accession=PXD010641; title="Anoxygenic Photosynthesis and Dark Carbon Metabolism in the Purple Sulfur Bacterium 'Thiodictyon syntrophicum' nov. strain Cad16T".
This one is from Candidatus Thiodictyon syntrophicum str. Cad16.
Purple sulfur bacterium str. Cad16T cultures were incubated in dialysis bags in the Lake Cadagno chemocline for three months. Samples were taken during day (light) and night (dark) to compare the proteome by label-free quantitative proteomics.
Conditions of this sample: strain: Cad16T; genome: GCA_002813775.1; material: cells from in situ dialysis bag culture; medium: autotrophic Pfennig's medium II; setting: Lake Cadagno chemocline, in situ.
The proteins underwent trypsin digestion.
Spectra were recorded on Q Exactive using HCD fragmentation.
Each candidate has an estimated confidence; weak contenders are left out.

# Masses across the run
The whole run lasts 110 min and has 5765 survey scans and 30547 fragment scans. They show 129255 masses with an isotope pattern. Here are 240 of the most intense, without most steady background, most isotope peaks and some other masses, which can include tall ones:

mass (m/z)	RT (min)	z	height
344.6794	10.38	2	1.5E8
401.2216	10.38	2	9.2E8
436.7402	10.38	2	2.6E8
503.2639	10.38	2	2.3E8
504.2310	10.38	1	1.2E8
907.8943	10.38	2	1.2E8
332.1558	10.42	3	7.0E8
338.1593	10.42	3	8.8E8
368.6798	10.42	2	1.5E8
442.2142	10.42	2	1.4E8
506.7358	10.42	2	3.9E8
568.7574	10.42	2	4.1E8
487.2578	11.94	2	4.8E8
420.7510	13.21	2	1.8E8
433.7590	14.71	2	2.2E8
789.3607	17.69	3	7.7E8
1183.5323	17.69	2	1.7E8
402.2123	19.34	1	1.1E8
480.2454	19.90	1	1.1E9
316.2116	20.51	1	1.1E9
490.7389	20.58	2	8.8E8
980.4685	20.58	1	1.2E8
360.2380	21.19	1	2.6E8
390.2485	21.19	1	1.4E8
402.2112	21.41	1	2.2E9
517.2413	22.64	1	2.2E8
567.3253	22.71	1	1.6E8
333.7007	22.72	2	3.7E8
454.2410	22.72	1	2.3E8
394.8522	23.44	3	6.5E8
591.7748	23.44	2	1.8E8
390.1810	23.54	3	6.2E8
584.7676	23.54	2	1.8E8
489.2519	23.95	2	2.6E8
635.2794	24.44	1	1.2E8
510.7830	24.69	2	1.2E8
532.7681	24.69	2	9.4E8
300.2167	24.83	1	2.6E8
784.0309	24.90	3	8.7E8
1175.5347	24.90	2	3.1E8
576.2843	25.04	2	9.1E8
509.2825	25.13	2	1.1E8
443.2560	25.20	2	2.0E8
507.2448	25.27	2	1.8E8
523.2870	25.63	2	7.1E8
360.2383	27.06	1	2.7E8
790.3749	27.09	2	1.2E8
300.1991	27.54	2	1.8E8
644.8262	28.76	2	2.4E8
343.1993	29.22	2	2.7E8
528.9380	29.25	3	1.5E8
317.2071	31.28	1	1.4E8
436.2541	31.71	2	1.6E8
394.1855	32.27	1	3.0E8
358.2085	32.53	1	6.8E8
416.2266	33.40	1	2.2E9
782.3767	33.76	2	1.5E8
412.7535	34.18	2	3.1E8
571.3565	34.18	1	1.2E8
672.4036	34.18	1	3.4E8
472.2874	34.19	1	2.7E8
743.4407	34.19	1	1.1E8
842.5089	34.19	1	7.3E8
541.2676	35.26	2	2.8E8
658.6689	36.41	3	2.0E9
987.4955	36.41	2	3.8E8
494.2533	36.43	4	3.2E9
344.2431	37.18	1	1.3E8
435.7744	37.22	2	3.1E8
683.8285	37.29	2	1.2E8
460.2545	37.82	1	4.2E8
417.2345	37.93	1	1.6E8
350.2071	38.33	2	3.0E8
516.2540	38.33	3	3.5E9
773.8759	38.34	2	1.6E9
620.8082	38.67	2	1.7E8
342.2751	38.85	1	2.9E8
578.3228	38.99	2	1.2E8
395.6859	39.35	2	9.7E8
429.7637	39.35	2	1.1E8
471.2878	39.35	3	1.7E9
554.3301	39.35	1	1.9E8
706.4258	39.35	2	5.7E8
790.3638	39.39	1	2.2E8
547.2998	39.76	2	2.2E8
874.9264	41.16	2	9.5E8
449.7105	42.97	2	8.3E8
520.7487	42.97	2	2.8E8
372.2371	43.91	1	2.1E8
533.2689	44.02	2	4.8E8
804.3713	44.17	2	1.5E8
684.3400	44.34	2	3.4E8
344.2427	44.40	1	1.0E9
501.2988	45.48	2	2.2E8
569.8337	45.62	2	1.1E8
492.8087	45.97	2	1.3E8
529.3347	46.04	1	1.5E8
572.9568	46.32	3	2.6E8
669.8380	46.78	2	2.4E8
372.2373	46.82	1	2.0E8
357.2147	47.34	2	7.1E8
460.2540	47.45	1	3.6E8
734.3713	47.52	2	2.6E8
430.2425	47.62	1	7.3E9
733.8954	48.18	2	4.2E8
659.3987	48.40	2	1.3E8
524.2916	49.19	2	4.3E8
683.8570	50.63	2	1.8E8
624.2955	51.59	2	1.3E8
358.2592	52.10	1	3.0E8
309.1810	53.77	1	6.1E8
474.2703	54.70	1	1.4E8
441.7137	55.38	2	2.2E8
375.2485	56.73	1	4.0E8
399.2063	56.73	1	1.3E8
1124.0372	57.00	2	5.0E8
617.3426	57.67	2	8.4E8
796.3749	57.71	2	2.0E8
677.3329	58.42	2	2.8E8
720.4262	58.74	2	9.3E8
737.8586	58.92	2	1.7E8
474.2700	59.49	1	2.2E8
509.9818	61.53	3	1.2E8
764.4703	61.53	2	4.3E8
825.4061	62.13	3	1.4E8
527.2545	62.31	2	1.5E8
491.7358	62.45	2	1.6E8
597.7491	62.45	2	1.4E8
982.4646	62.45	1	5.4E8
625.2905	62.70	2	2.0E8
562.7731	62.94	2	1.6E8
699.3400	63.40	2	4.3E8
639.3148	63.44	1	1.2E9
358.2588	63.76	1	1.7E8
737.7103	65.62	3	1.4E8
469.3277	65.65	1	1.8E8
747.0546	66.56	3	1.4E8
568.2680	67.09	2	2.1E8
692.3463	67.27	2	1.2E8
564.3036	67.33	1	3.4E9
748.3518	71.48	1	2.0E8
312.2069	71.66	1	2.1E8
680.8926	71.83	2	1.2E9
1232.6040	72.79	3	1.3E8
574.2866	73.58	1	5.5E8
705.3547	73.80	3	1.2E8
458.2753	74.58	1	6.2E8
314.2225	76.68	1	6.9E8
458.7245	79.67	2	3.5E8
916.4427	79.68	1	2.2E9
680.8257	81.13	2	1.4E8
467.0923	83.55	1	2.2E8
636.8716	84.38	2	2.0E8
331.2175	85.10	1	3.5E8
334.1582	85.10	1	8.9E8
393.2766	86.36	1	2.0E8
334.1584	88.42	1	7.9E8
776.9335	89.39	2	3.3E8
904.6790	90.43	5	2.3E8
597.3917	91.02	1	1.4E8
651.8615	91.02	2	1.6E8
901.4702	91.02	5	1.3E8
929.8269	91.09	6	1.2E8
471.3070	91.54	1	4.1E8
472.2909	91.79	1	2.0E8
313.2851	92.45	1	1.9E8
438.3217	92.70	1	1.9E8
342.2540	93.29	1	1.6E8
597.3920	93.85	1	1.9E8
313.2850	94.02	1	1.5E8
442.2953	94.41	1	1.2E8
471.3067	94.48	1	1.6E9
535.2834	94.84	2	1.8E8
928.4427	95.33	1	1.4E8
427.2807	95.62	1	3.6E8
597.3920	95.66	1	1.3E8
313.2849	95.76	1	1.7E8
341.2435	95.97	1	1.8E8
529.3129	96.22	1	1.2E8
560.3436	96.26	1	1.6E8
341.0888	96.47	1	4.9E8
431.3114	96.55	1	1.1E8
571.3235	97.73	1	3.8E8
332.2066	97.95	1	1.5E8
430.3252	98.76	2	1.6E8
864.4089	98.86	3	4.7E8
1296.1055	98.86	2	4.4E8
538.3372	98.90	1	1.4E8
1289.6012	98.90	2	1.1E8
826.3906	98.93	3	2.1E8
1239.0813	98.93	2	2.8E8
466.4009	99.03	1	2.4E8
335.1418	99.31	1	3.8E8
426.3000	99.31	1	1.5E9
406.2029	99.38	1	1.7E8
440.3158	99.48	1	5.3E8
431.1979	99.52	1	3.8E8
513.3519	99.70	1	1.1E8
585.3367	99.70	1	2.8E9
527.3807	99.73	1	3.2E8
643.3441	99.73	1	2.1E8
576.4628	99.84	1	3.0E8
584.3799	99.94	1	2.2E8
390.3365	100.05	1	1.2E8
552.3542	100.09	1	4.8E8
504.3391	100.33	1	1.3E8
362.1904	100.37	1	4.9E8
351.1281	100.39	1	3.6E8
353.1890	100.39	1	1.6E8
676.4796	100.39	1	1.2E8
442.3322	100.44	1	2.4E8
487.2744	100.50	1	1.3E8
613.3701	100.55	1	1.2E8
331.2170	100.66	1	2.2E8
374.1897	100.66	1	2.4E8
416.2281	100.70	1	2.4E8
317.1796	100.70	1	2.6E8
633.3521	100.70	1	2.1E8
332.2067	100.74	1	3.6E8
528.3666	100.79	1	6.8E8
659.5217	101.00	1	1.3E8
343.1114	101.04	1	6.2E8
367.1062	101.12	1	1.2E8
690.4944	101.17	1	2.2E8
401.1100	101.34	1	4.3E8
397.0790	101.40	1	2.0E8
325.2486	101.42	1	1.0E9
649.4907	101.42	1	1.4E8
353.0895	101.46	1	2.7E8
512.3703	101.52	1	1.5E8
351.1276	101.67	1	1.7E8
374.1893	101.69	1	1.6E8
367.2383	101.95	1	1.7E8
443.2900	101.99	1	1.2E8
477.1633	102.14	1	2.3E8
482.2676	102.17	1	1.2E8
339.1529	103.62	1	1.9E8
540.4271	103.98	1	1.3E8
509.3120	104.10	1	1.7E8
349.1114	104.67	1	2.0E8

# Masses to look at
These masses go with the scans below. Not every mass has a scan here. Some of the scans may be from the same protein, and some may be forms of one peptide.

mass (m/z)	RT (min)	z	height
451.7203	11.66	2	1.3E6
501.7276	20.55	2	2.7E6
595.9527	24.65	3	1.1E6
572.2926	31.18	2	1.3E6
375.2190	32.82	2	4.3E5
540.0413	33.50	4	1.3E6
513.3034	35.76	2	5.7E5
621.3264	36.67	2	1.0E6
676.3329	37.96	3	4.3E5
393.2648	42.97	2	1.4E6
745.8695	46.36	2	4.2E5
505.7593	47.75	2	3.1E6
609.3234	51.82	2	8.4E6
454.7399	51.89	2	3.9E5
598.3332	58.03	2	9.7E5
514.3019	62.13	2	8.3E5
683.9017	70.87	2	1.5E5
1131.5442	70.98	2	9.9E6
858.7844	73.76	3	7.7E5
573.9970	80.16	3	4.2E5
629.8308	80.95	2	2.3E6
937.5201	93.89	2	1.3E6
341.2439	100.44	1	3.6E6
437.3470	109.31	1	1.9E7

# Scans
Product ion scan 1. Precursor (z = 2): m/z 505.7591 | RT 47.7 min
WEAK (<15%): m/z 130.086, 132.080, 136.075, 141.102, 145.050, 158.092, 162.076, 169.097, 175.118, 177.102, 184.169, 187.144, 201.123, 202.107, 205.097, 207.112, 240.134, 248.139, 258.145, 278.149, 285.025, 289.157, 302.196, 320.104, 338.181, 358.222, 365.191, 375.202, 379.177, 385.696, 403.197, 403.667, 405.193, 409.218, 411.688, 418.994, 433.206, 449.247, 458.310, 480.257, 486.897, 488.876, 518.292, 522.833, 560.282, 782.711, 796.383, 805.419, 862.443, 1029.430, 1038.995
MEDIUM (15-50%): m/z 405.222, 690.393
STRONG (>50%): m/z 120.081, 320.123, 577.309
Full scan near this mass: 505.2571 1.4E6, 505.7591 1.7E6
Fragment matches: immonium F (120.081), immonium Y (136.075), PA-CO internal (141.102), y1-NH3 (158.092), PA internal (169.097), y1 (175.118), a2 (177.102), b2 (205.097), PAA internal (240.134), y5++ (289.157), b3 (320.123), y2 (338.181), PAAY internal (403.197), y3 (409.218), b4 (433.206), y4 (480.257), y5-NH3 (560.282), y5 (577.309), y6 (690.393), y7 (805.419), y8 (862.443)
Plausible peptides: {"FGDLPAAYR selected as M+1": 0.99}
Source protein: DUF4351 domain-containing protein (THSYN_25030, A0A2K8UEC7, Candidatus Thiodictyon)

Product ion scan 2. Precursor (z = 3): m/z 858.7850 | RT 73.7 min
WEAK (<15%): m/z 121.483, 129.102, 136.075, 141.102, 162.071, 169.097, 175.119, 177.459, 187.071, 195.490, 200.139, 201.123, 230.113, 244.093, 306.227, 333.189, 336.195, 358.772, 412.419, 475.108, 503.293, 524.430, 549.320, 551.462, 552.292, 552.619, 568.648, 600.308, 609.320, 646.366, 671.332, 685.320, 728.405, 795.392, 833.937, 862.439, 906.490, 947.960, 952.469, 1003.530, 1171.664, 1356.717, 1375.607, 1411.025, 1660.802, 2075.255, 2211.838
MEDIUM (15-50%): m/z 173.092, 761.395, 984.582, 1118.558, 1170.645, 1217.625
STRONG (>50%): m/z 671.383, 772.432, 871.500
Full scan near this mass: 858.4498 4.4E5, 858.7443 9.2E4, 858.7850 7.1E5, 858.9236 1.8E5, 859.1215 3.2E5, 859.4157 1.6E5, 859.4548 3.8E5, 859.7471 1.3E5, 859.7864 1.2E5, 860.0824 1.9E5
Fragment matches: PA-CO internal (141.102), PA internal (169.097), y1 (175.119), GE internal (187.071), VT internal (201.123), TQ internal (230.113), GEG internal (244.093), y3 (333.189), y7++ (336.195), y5 (503.293), b11-H2O++ (600.308), b11++ (609.320), PHIQGL internal (646.366), y7 (671.383), b7 (761.395), y8 (772.432), b8 (862.439), y9 (871.500), y10 (984.582), b10 (1118.558), y12 (1170.645), b11 (1217.625), y14 (1356.717)
Plausible peptides: {"DPHIQGLTQQVGEGELVTPAGLASR selected as M+1": 0.99}
Source protein: Hydroxyacylglutathione hydrolase (gloB, A0A2K8UDQ6, Candidatus Thiodictyon)

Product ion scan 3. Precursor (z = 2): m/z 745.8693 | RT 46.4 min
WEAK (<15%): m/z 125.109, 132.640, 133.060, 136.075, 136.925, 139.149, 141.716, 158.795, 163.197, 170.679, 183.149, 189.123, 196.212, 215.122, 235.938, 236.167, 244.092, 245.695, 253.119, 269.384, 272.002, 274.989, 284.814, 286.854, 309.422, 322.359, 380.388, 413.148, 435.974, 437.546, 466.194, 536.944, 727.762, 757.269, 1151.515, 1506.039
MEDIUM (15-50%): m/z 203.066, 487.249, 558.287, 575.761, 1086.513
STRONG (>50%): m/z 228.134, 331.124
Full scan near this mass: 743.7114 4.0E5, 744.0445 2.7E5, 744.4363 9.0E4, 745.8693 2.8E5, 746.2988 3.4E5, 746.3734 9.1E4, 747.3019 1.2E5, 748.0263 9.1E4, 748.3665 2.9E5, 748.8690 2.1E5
Fragment matches: immonium Y (136.075), b2 (228.134), y4 (487.249), y5 (558.287), y10++ (575.761)
Plausible peptides: {"LNLPNM(ox)AYAPQDK": 0.70}
Source protein: DUF4351 domain-containing protein (THSYN_25030, A0A2K8UEC7, Candidatus Thiodictyon), if the peptide is right

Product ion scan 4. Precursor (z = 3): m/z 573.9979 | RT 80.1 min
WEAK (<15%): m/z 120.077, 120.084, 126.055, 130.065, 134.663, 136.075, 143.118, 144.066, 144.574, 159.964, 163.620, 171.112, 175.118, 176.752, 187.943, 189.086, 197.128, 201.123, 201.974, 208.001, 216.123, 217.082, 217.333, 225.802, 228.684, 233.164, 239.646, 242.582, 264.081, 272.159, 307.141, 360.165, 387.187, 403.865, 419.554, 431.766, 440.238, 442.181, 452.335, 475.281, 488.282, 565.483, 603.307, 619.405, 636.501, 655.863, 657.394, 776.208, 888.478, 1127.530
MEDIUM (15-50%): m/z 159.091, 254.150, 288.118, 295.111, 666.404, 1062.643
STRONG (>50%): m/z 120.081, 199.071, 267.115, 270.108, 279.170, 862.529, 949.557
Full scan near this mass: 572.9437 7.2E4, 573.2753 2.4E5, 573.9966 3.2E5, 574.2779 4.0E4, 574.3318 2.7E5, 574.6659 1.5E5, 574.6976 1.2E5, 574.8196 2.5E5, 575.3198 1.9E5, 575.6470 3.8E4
Fragment matches: AV-CO internal (143.118), AV internal (171.112), y1 (175.118), a2 (189.086), PV internal (197.128), b2-H2O (199.071), SL internal (201.123), b2 (217.082), TAV-H2O internal (254.150), b3-H2O (270.108), TAV internal (272.159), b3 (288.118), b4 (387.187), y7++ (431.766), y3 (440.238), y8++ (475.281), y5 (666.404), y7 (862.529), y8 (949.557), y9 (1062.643)
Plausible peptides: {"DTAVASLLSPVILHQR": 0.99}
Source protein: AAA domain-containing protein (THSYN_30940, A0A2K8UID7, Candidatus Thiodictyon)

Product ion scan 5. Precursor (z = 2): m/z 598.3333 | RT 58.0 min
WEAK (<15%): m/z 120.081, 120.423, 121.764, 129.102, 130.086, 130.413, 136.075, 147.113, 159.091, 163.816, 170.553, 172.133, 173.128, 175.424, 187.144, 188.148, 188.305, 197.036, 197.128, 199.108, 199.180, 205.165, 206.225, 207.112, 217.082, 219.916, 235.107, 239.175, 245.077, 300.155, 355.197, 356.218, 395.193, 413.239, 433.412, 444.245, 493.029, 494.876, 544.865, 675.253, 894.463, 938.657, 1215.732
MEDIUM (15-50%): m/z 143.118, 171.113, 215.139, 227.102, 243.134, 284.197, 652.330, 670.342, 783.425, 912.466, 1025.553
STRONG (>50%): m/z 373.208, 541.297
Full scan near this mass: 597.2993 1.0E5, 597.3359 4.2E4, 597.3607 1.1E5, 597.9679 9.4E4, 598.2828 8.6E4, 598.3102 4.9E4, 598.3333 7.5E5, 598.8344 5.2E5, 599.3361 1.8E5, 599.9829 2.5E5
Fragment matches: y1-H2O (129.102), y1-NH3 (130.086), a2 (143.118), y1 (147.113), b2 (171.113), EP-CO internal (199.108), LE-CO internal (215.139), EP internal (227.102), LE internal (243.134), b3 (284.197), y3-H2O (355.197), LLE internal (356.218), y3 (373.208), EPAP internal (395.193), b4 (413.239), y4 (444.245), y5 (541.297), y6-H2O (652.330), y6 (670.342), y7 (783.425), y8-H2O (894.463), y8 (912.466), y9 (1025.553)
Plausible peptides: {"GLLELEPAPEK": 0.99}
Source protein: DUF4351 domain-containing protein (THSYN_25030, A0A2K8UEC7, Candidatus Thiodictyon)

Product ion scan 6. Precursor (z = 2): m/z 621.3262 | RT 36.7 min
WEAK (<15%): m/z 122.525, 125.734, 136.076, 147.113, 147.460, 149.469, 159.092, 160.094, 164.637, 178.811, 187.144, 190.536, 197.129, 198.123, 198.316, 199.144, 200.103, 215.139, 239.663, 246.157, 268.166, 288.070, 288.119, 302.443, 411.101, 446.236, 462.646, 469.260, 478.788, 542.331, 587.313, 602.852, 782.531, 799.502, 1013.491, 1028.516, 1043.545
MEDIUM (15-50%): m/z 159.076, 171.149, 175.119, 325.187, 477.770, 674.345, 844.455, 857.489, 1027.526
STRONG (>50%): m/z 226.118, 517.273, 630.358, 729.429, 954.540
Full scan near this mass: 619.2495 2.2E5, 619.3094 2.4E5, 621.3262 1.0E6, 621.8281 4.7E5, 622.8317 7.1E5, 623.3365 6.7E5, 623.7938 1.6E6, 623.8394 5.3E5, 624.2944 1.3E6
Fragment matches: b2 (159.076), y1 (175.119), PQ-CO internal (198.123), PQ internal (226.118), b3 (288.119), PQV internal (325.187), y4 (446.236), y9-NH3++ (469.260), y9++ (477.770), y5 (517.273), y6 (630.358), y7 (729.429), y8 (857.489), y9 (954.540)
Plausible peptides: {"TGEPQVIAAAER": 0.99}
Source protein: Hydroxyacylglutathione hydrolase (gloB, A0A2K8UDQ6, Candidatus Thiodictyon)

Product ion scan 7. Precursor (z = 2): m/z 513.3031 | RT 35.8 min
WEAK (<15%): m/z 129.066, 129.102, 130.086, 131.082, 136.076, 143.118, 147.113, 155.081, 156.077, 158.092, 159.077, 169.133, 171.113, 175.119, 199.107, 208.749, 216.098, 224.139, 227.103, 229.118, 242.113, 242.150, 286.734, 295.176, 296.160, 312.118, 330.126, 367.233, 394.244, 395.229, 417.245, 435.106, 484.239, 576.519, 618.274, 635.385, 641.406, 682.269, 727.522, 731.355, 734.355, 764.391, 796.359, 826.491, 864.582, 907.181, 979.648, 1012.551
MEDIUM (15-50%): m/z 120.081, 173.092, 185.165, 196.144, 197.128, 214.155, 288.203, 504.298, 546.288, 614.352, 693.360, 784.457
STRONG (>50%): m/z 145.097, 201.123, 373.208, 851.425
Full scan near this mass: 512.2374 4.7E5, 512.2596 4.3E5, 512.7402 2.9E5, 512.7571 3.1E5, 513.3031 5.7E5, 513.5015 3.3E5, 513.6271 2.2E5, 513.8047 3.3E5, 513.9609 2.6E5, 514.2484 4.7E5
Fragment matches: y1-H2O (129.102), y1-NH3 (130.086), y1 (147.113), a2 (214.155), b2-H2O (224.139), b2 (242.150), b3-H2O (295.176), b3-NH3 (296.160), y3 (373.208), b4-H2O (394.244), b4-NH3 (395.229), y4-NH3 (484.239), parent-H2O++ (504.298), y5 (614.352), b6-H2O (635.385), y7 (784.457)
Plausible peptides: {"QIAVLQPEK": 0.75}
Source protein: Heme lyase NrfEFG subunit NrfE (THSYN_22410, A0A2K8UD45, Candidatus Thiodictyon), if the peptide is right
Further peaks fit a co-eluting peptide: TASAFEEIR (2+), giving b2 (173.092), y1 (175.119), y2 (288.203), y3 (417.245), y4 (546.288), y5 (693.360), y6 (764.391), y7 (851.425)

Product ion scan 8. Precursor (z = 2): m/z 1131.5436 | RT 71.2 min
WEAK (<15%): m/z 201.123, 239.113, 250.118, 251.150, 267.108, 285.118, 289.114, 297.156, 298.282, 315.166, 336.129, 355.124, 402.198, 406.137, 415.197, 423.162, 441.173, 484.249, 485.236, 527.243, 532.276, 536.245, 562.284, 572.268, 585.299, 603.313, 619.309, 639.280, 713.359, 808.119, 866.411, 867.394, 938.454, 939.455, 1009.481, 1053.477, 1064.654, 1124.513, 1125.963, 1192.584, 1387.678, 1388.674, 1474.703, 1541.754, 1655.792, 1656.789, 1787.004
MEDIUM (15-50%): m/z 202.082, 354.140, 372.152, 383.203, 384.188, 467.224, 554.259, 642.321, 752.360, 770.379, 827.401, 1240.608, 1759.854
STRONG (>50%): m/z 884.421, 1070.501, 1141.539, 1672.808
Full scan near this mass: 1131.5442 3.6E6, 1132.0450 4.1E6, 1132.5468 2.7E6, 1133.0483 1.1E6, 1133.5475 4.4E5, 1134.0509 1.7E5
Fragment matches: none
Plausible peptides: unassigned

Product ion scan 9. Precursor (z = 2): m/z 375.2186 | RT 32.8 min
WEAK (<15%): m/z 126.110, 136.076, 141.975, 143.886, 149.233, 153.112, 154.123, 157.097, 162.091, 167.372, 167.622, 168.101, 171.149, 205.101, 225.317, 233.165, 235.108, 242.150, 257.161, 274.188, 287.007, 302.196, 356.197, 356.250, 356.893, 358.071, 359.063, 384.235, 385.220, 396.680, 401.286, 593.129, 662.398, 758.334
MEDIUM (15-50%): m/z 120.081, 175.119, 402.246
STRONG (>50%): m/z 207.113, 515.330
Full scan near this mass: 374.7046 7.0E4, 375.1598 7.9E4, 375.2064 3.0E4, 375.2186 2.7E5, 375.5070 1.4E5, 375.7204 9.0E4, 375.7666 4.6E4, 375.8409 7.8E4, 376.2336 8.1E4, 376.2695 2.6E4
Fragment matches: immonium F (120.081), y1 (175.119), a2 (207.113), b2 (235.108), y4-H2O (384.235), y4-NH3 (385.220), y4 (402.246), y5 (515.330), y6 (662.398)
Plausible peptides: {"SFIGIGR": 0.75}
Source protein: DNA polymerase III subunit delta' (THSYN_16055, A0A2K8U9P7, Candidatus Thiodictyon), if the peptide is right

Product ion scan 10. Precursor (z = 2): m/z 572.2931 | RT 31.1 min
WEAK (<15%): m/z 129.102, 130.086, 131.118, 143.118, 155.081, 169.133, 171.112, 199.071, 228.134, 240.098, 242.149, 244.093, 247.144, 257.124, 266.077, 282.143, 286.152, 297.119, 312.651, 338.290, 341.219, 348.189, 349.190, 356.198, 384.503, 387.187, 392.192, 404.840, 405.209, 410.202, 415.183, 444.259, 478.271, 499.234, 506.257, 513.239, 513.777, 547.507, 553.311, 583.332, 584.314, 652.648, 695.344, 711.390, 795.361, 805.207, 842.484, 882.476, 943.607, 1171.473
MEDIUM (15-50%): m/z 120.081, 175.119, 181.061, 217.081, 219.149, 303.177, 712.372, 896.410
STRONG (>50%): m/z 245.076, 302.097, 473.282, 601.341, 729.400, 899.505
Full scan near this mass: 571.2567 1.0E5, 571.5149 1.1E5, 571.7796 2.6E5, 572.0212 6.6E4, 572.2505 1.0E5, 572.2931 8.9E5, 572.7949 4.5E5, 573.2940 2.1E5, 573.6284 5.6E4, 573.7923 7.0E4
Fragment matches: GL-CO internal (143.118), GL internal (171.112), y1 (175.119), a2 (217.081), LQ internal (242.149), b2 (245.076), QQ internal (257.124), y2-NH3 (286.152), b3 (302.097), y2 (303.177), a4 (387.187), b4 (415.183), y4 (473.282), y5-NH3 (584.314), y5 (601.341), y6-NH3 (712.372), y6 (729.400), y7 (842.484), y8-NH3 (882.476), y8 (899.505)
Plausible peptides: {"DEGLQQGLQR": 0.99}
Source protein: DUF4351 domain-containing protein (THSYN_25030, A0A2K8UEC7, Candidatus Thiodictyon)

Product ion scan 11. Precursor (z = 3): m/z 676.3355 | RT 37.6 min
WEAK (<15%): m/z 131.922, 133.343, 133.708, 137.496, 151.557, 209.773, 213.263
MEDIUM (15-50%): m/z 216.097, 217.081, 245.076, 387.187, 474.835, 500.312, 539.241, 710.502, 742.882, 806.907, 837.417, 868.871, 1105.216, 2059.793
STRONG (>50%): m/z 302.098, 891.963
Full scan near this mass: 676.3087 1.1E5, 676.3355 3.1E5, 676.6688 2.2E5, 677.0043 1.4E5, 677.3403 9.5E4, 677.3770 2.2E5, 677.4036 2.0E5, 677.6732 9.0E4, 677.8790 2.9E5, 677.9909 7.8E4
Fragment matches: a2 (217.081), b2 (245.076), b3 (302.098), y13++ (742.882), y14++ (806.907), y16++ (891.963)
Plausible peptides: {"DEGLQQGRDEGLQQGLQR": 0.60}
Source protein: DUF4351 domain-containing protein (THSYN_25030, A0A2K8UEC7, Candidatus Thiodictyon), if the peptide is right

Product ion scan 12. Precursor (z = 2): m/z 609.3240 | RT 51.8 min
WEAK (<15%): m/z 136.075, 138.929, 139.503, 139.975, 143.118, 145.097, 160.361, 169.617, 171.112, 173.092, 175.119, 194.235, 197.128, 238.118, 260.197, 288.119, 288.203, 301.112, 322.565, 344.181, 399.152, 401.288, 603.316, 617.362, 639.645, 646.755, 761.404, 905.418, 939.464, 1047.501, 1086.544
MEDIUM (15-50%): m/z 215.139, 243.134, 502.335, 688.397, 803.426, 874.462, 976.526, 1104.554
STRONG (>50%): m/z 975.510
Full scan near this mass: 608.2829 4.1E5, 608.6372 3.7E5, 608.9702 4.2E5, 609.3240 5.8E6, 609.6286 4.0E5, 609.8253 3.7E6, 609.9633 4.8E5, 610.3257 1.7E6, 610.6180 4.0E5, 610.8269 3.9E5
Fragment matches: TA-CO internal (145.097), TA internal (173.092), y1 (175.119), a2 (215.139), b2 (243.134), TAD internal (288.119), y2 (288.203), b3 (344.181), y3 (401.288), y4 (502.335), y5 (617.362), y6 (688.397), y7 (803.426), y8 (874.462), y9 (975.510), y10-H2O (1086.544), y10 (1104.554)
Plausible peptides: {"IETADADTLLR": 0.99}
Source protein: DUF4351 domain-containing protein (THSYN_25030, A0A2K8UEC7, Candidatus Thiodictyon)

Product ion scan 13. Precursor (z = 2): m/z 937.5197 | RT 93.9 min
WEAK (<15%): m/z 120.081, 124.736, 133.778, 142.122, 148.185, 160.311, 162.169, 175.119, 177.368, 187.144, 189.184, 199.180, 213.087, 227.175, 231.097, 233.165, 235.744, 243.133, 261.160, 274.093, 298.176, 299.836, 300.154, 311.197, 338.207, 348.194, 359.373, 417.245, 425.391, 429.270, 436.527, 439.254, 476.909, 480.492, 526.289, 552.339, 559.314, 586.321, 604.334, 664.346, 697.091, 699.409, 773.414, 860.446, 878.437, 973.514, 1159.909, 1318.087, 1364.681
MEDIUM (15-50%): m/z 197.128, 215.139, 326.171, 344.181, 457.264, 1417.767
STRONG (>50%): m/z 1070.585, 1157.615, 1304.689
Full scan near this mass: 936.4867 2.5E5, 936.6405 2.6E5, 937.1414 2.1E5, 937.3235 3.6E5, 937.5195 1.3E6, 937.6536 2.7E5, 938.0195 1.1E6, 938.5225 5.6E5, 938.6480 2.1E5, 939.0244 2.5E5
Fragment matches: immonium F (120.081), y1 (175.119), a2 (187.144), b2-H2O (197.128), IL-CO internal (199.180), TE-H2O internal (213.087), b2 (215.139), IL internal (227.175), TE internal (231.097), LF-CO internal (233.165), EI internal (243.133), LF internal (261.160), SPL internal (298.176), VAE internal (300.154), b3-H2O (326.171), b3 (344.181), LFS internal (348.194), y3 (417.245), a4 (429.270), b4-H2O (439.254), b4 (457.264), b5-H2O (552.339), b6-H2O (699.409), y7 (773.414), y8 (860.446), y10 (1070.585), y11 (1157.615), y12 (1304.689), y13 (1417.767)
Plausible peptides: {"LTEILFSPLSGVAELER": 0.99}
Source protein: Uncharacterized protein (THSYN_21665, A0A2K8UCH1, Candidatus Thiodictyon)

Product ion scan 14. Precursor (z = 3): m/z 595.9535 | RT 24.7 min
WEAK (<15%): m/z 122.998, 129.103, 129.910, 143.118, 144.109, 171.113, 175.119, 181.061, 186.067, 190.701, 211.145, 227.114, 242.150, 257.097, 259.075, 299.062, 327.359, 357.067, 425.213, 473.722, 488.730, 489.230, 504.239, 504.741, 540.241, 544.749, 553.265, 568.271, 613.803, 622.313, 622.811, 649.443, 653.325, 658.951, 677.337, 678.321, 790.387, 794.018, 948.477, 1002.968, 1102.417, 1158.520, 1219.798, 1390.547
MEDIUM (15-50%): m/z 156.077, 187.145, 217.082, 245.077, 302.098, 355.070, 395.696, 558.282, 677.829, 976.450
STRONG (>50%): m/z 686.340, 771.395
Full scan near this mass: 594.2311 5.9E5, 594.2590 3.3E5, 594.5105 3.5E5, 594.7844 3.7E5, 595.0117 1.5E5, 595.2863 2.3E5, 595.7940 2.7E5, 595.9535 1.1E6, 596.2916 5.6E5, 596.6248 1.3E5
Fragment matches: GL-CO internal (143.118), GL internal (171.113), y1 (175.119), a2 (217.082), LQ internal (242.150), b2 (245.077), b3 (302.098), y10++ (558.282), y11-NH3++ (613.803), y11++ (622.313), y11++ M+1 (622.811), y12-H2O++ (677.337), y12-NH3++ (677.829), y12++ (686.340), y14++ (771.395)
Plausible peptides: {"DEGLQQGRDEGLQQGR": 0.90}
Source protein: DUF4351 domain-containing protein (THSYN_25030, A0A2K8UEC7, Candidatus Thiodictyon)

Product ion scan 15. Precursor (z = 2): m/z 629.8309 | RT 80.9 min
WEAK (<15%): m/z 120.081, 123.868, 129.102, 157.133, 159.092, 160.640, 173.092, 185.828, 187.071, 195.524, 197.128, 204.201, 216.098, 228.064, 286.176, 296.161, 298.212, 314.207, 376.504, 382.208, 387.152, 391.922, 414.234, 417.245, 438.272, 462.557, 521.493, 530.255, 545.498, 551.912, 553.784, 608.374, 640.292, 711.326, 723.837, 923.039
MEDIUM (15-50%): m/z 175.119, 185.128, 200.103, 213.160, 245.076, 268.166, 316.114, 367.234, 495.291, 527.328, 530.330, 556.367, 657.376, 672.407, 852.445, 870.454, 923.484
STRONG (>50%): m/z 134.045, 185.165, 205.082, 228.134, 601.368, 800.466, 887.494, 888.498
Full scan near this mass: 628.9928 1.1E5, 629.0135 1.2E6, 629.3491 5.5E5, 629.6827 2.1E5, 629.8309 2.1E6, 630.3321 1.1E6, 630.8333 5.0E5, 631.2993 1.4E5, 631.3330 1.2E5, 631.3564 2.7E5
Fragment matches: y1 (134.045), a2 (185.165), y2-H2O (187.071), AAG internal (200.103), y2 (205.082), b2 (213.160), LTA-H2O internal (268.166), LTA internal (286.176), b3 (314.207), DEA internal (316.114), b4-H2O (367.234), b5-H2O (438.272), b6-H2O (495.291), b7-H2O (608.374), b9-H2O (852.445), b9 (870.454), b10-H2O (923.484)
Plausible peptides: {"VLTAAGLDEALAD": 0.85}
Source protein: DUF4351 domain-containing protein (THSYN_25030, A0A2K8UEC7, Candidatus Thiodictyon)

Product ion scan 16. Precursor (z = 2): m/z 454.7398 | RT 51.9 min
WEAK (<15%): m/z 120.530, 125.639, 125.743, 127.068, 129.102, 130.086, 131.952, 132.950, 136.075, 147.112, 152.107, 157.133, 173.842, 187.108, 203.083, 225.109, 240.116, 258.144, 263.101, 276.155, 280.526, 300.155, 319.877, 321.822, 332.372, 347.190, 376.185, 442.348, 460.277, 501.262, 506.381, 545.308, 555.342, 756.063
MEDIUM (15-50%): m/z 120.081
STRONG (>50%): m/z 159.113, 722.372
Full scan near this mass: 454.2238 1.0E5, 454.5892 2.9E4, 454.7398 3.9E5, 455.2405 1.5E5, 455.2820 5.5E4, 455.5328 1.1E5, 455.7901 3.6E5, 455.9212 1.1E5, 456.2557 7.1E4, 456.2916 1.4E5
Fragment matches: immonium F (120.081), y1-H2O (129.102), y1-NH3 (130.086), y1 (147.112), a2 (159.113), b2 (187.108), y2-H2O (258.144), FD internal (263.101), y2 (276.155), DLA internal (300.155), y3 (347.190), FDL internal (376.185), y4 (460.277), y6 (722.372)
Plausible peptides: {"SVFDLAEK": 0.99}
Source protein: AAA domain-containing protein (THSYN_30940, A0A2K8UID7, Candidatus Thiodictyon)

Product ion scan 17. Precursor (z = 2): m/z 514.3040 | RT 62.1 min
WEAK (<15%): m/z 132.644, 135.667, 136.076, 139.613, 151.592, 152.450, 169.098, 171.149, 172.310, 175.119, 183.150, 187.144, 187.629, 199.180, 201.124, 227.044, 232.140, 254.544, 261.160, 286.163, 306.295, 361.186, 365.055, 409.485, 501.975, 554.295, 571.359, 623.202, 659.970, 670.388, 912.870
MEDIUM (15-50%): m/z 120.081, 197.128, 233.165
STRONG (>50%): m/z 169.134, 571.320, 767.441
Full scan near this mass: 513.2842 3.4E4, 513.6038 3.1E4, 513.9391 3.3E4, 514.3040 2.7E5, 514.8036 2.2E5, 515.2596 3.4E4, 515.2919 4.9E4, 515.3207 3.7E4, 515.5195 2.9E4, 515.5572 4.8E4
Fragment matches: immonium F (120.081), PV-CO internal (169.134), y1 (175.119), PV internal (197.128), y2 (232.140), a2 (233.165), b2 (261.160), y5++ (286.163), y3 (361.186), y5-NH3 (554.295), y5 (571.320), y6 (670.388), y7 (767.441)
Plausible peptides: {"IFPVPLEGR": 0.90}
Source protein: Heme lyase NrfEFG subunit NrfE (THSYN_22410, A0A2K8UD45, Candidatus Thiodictyon)

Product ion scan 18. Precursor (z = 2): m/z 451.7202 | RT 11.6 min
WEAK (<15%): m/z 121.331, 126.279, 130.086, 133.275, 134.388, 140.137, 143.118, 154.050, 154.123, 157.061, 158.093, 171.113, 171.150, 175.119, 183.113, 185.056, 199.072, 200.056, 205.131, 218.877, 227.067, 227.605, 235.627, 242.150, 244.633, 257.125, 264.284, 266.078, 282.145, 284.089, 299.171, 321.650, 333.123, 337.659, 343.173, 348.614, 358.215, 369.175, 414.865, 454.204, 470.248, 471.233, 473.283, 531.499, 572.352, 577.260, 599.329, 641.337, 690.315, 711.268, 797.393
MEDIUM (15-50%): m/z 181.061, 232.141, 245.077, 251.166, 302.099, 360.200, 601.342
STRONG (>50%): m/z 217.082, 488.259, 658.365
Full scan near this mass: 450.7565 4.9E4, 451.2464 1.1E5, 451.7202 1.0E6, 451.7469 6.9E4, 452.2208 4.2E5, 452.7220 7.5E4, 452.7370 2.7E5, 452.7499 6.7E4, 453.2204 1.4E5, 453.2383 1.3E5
Compared with scan 14, the neutral mass is about 883.41 Da lighter. The peaks in common include that scan's b2, b3 and y1. Moved by the same mass, divided by the ion's charge: that scan's y12++ to 244.633 (y4++ here).
Fragment matches: GL-CO internal (143.118), y1-NH3 (158.093), GL internal (171.113), y1 (175.119), a2 (217.082), b2-H2O (227.067), y2 (232.141), LQ internal (242.150), y4++ (244.633), b2 (245.077), QQ internal (257.125), b3-H2O (284.089), GLQ internal (299.171), b3 (302.099), y3-NH3 (343.173), y3 (360.200), y4-H2O (470.248), y4-NH3 (471.233), y4 (488.259), y5 (601.342), y6-NH3 (641.337), y6 (658.365)
Plausible peptides: {"DEGLQQGR": 0.99}
Source protein: DUF4351 domain-containing protein (THSYN_25030, A0A2K8UEC7, Candidatus Thiodictyon)

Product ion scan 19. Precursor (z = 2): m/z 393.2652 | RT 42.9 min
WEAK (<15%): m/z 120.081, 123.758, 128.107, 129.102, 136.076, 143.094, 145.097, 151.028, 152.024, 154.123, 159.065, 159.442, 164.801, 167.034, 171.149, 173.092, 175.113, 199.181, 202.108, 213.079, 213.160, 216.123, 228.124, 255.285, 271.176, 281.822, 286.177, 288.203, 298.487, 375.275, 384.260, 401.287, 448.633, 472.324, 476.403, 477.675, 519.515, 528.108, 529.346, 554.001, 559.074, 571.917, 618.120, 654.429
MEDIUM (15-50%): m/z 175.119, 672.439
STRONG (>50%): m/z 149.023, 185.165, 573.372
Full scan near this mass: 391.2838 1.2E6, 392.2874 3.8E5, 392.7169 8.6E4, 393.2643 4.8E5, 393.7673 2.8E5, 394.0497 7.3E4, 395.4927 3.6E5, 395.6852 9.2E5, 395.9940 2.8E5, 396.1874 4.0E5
Fragment matches: TA-CO internal (145.097), TA internal (173.092), y1 (175.119), a2 (185.165), b2 (213.160), y2-NH3 (271.176), TAL internal (286.177), y2 (288.203), parent-H2O++ (384.260), y3 (401.287), y4 (472.324), y5 (573.372), y6-H2O (654.429), y6 (672.439)
Plausible peptides: {"IVTALLR": 0.99}
Source protein: DUF4351 domain-containing protein (THSYN_25030, A0A2K8UEC7, Candidatus Thiodictyon)

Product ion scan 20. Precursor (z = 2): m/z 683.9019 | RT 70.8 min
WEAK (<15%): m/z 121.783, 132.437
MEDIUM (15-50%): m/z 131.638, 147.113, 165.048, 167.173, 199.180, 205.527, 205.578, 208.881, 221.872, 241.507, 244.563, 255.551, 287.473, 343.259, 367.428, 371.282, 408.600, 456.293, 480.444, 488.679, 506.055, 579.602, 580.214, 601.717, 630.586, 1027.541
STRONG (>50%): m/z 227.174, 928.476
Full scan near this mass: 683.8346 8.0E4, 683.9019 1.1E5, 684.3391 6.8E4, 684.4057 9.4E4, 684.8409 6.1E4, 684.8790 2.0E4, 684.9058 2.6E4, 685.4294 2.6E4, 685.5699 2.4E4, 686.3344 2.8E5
Fragment matches: a2 (199.180), b2 (227.174), y4 (456.293), y8 (928.476), y9 (1027.541)
Plausible peptides: {"IIIVEDEVPLAR": 0.90}
Source protein: DNA-binding response regulator (THSYN_00580, A0A2K8U3I3, Candidatus Thiodictyon)

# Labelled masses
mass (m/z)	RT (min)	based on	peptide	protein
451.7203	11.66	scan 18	DEGLQQGR	DUF4351 domain-containing protein (A0A2K8UEC7)
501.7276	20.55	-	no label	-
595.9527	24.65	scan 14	DEGLQQGRDEGLQQGR	DUF4351 domain-containing protein (A0A2K8UEC7)
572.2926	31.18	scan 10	DEGLQQGLQR	DUF4351 domain-containing protein (A0A2K8UEC7)
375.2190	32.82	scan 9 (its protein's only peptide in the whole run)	SFIGIGR (uncertain)	DNA polymerase III subunit delta' (A0A2K8U9P7), if the peptide is right (rests on one peptide)
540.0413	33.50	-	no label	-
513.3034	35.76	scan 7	QIAVLQPEK (uncertain)	Heme lyase NrfEFG subunit NrfE (A0A2K8UD45), if the peptide is right
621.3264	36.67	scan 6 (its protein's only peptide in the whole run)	TGEPQVIAAAER	gloB (rests on one peptide)
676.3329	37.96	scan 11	DEGLQQGRDEGLQQGLQR (uncertain)	DUF4351 domain-containing protein (A0A2K8UEC7), if the peptide is right
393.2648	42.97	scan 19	IVTALLR	DUF4351 domain-containing protein (A0A2K8UEC7)
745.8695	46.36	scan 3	LNLPNM(ox)AYAPQDK (uncertain)	DUF4351 domain-containing protein (A0A2K8UEC7), if the peptide is right
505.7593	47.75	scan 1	FGDLPAAYR selected as M+1	DUF4351 domain-containing protein (A0A2K8UEC7)
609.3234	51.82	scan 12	IETADADTLLR	DUF4351 domain-containing protein (A0A2K8UEC7)
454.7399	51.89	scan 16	SVFDLAEK	AAA domain-containing protein (A0A2K8UID7)
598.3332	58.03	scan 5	GLLELEPAPEK	DUF4351 domain-containing protein (A0A2K8UEC7)
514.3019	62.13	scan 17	IFPVPLEGR	Heme lyase NrfEFG subunit NrfE (A0A2K8UD45)
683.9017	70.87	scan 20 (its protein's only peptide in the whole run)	IIIVEDEVPLAR	DNA-binding response regulator (A0A2K8U3I3) (rests on one peptide)
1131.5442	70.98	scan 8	no label	-
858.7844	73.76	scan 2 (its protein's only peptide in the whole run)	DPHIQGLTQQVGEGELVTPAGLASR selected as M+1	gloB (rests on one peptide)
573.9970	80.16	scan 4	DTAVASLLSPVILHQR	AAA domain-containing protein (A0A2K8UID7)
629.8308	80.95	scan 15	VLTAAGLDEALAD	DUF4351 domain-containing protein (A0A2K8UEC7)
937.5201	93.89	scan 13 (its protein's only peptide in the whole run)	LTEILFSPLSGVAELER	Uncharacterized protein (A0A2K8UCH1) (rests on one peptide)
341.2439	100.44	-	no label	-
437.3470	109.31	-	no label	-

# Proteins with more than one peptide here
- Scans 1, 5, 10, 12, 14, 15, 18 and 19: 8 peptides of DUF4351 domain-containing protein (THSYN_25030, A0A2K8UEC7, Candidatus Thiodictyon). These scans cover residues 180-190, 244-259, 268-277, 282-288, 291-299, 302-312 and 317-329 of its 329 residues. Scans 3 and 11 may belong here too.
- Scans 2 and 6: 2 peptides of Hydroxyacylglutathione hydrolase (gloB, A0A2K8UDQ6, Candidatus Thiodictyon). These scans cover residues 81-105 and 223-234 of its 259 residues.
- Scans 4 and 16: 2 peptides of AAA domain-containing protein (THSYN_30940, A0A2K8UID7, Candidatus Thiodictyon). These scans cover residues 254-269 and 284-291 of its 316 residues.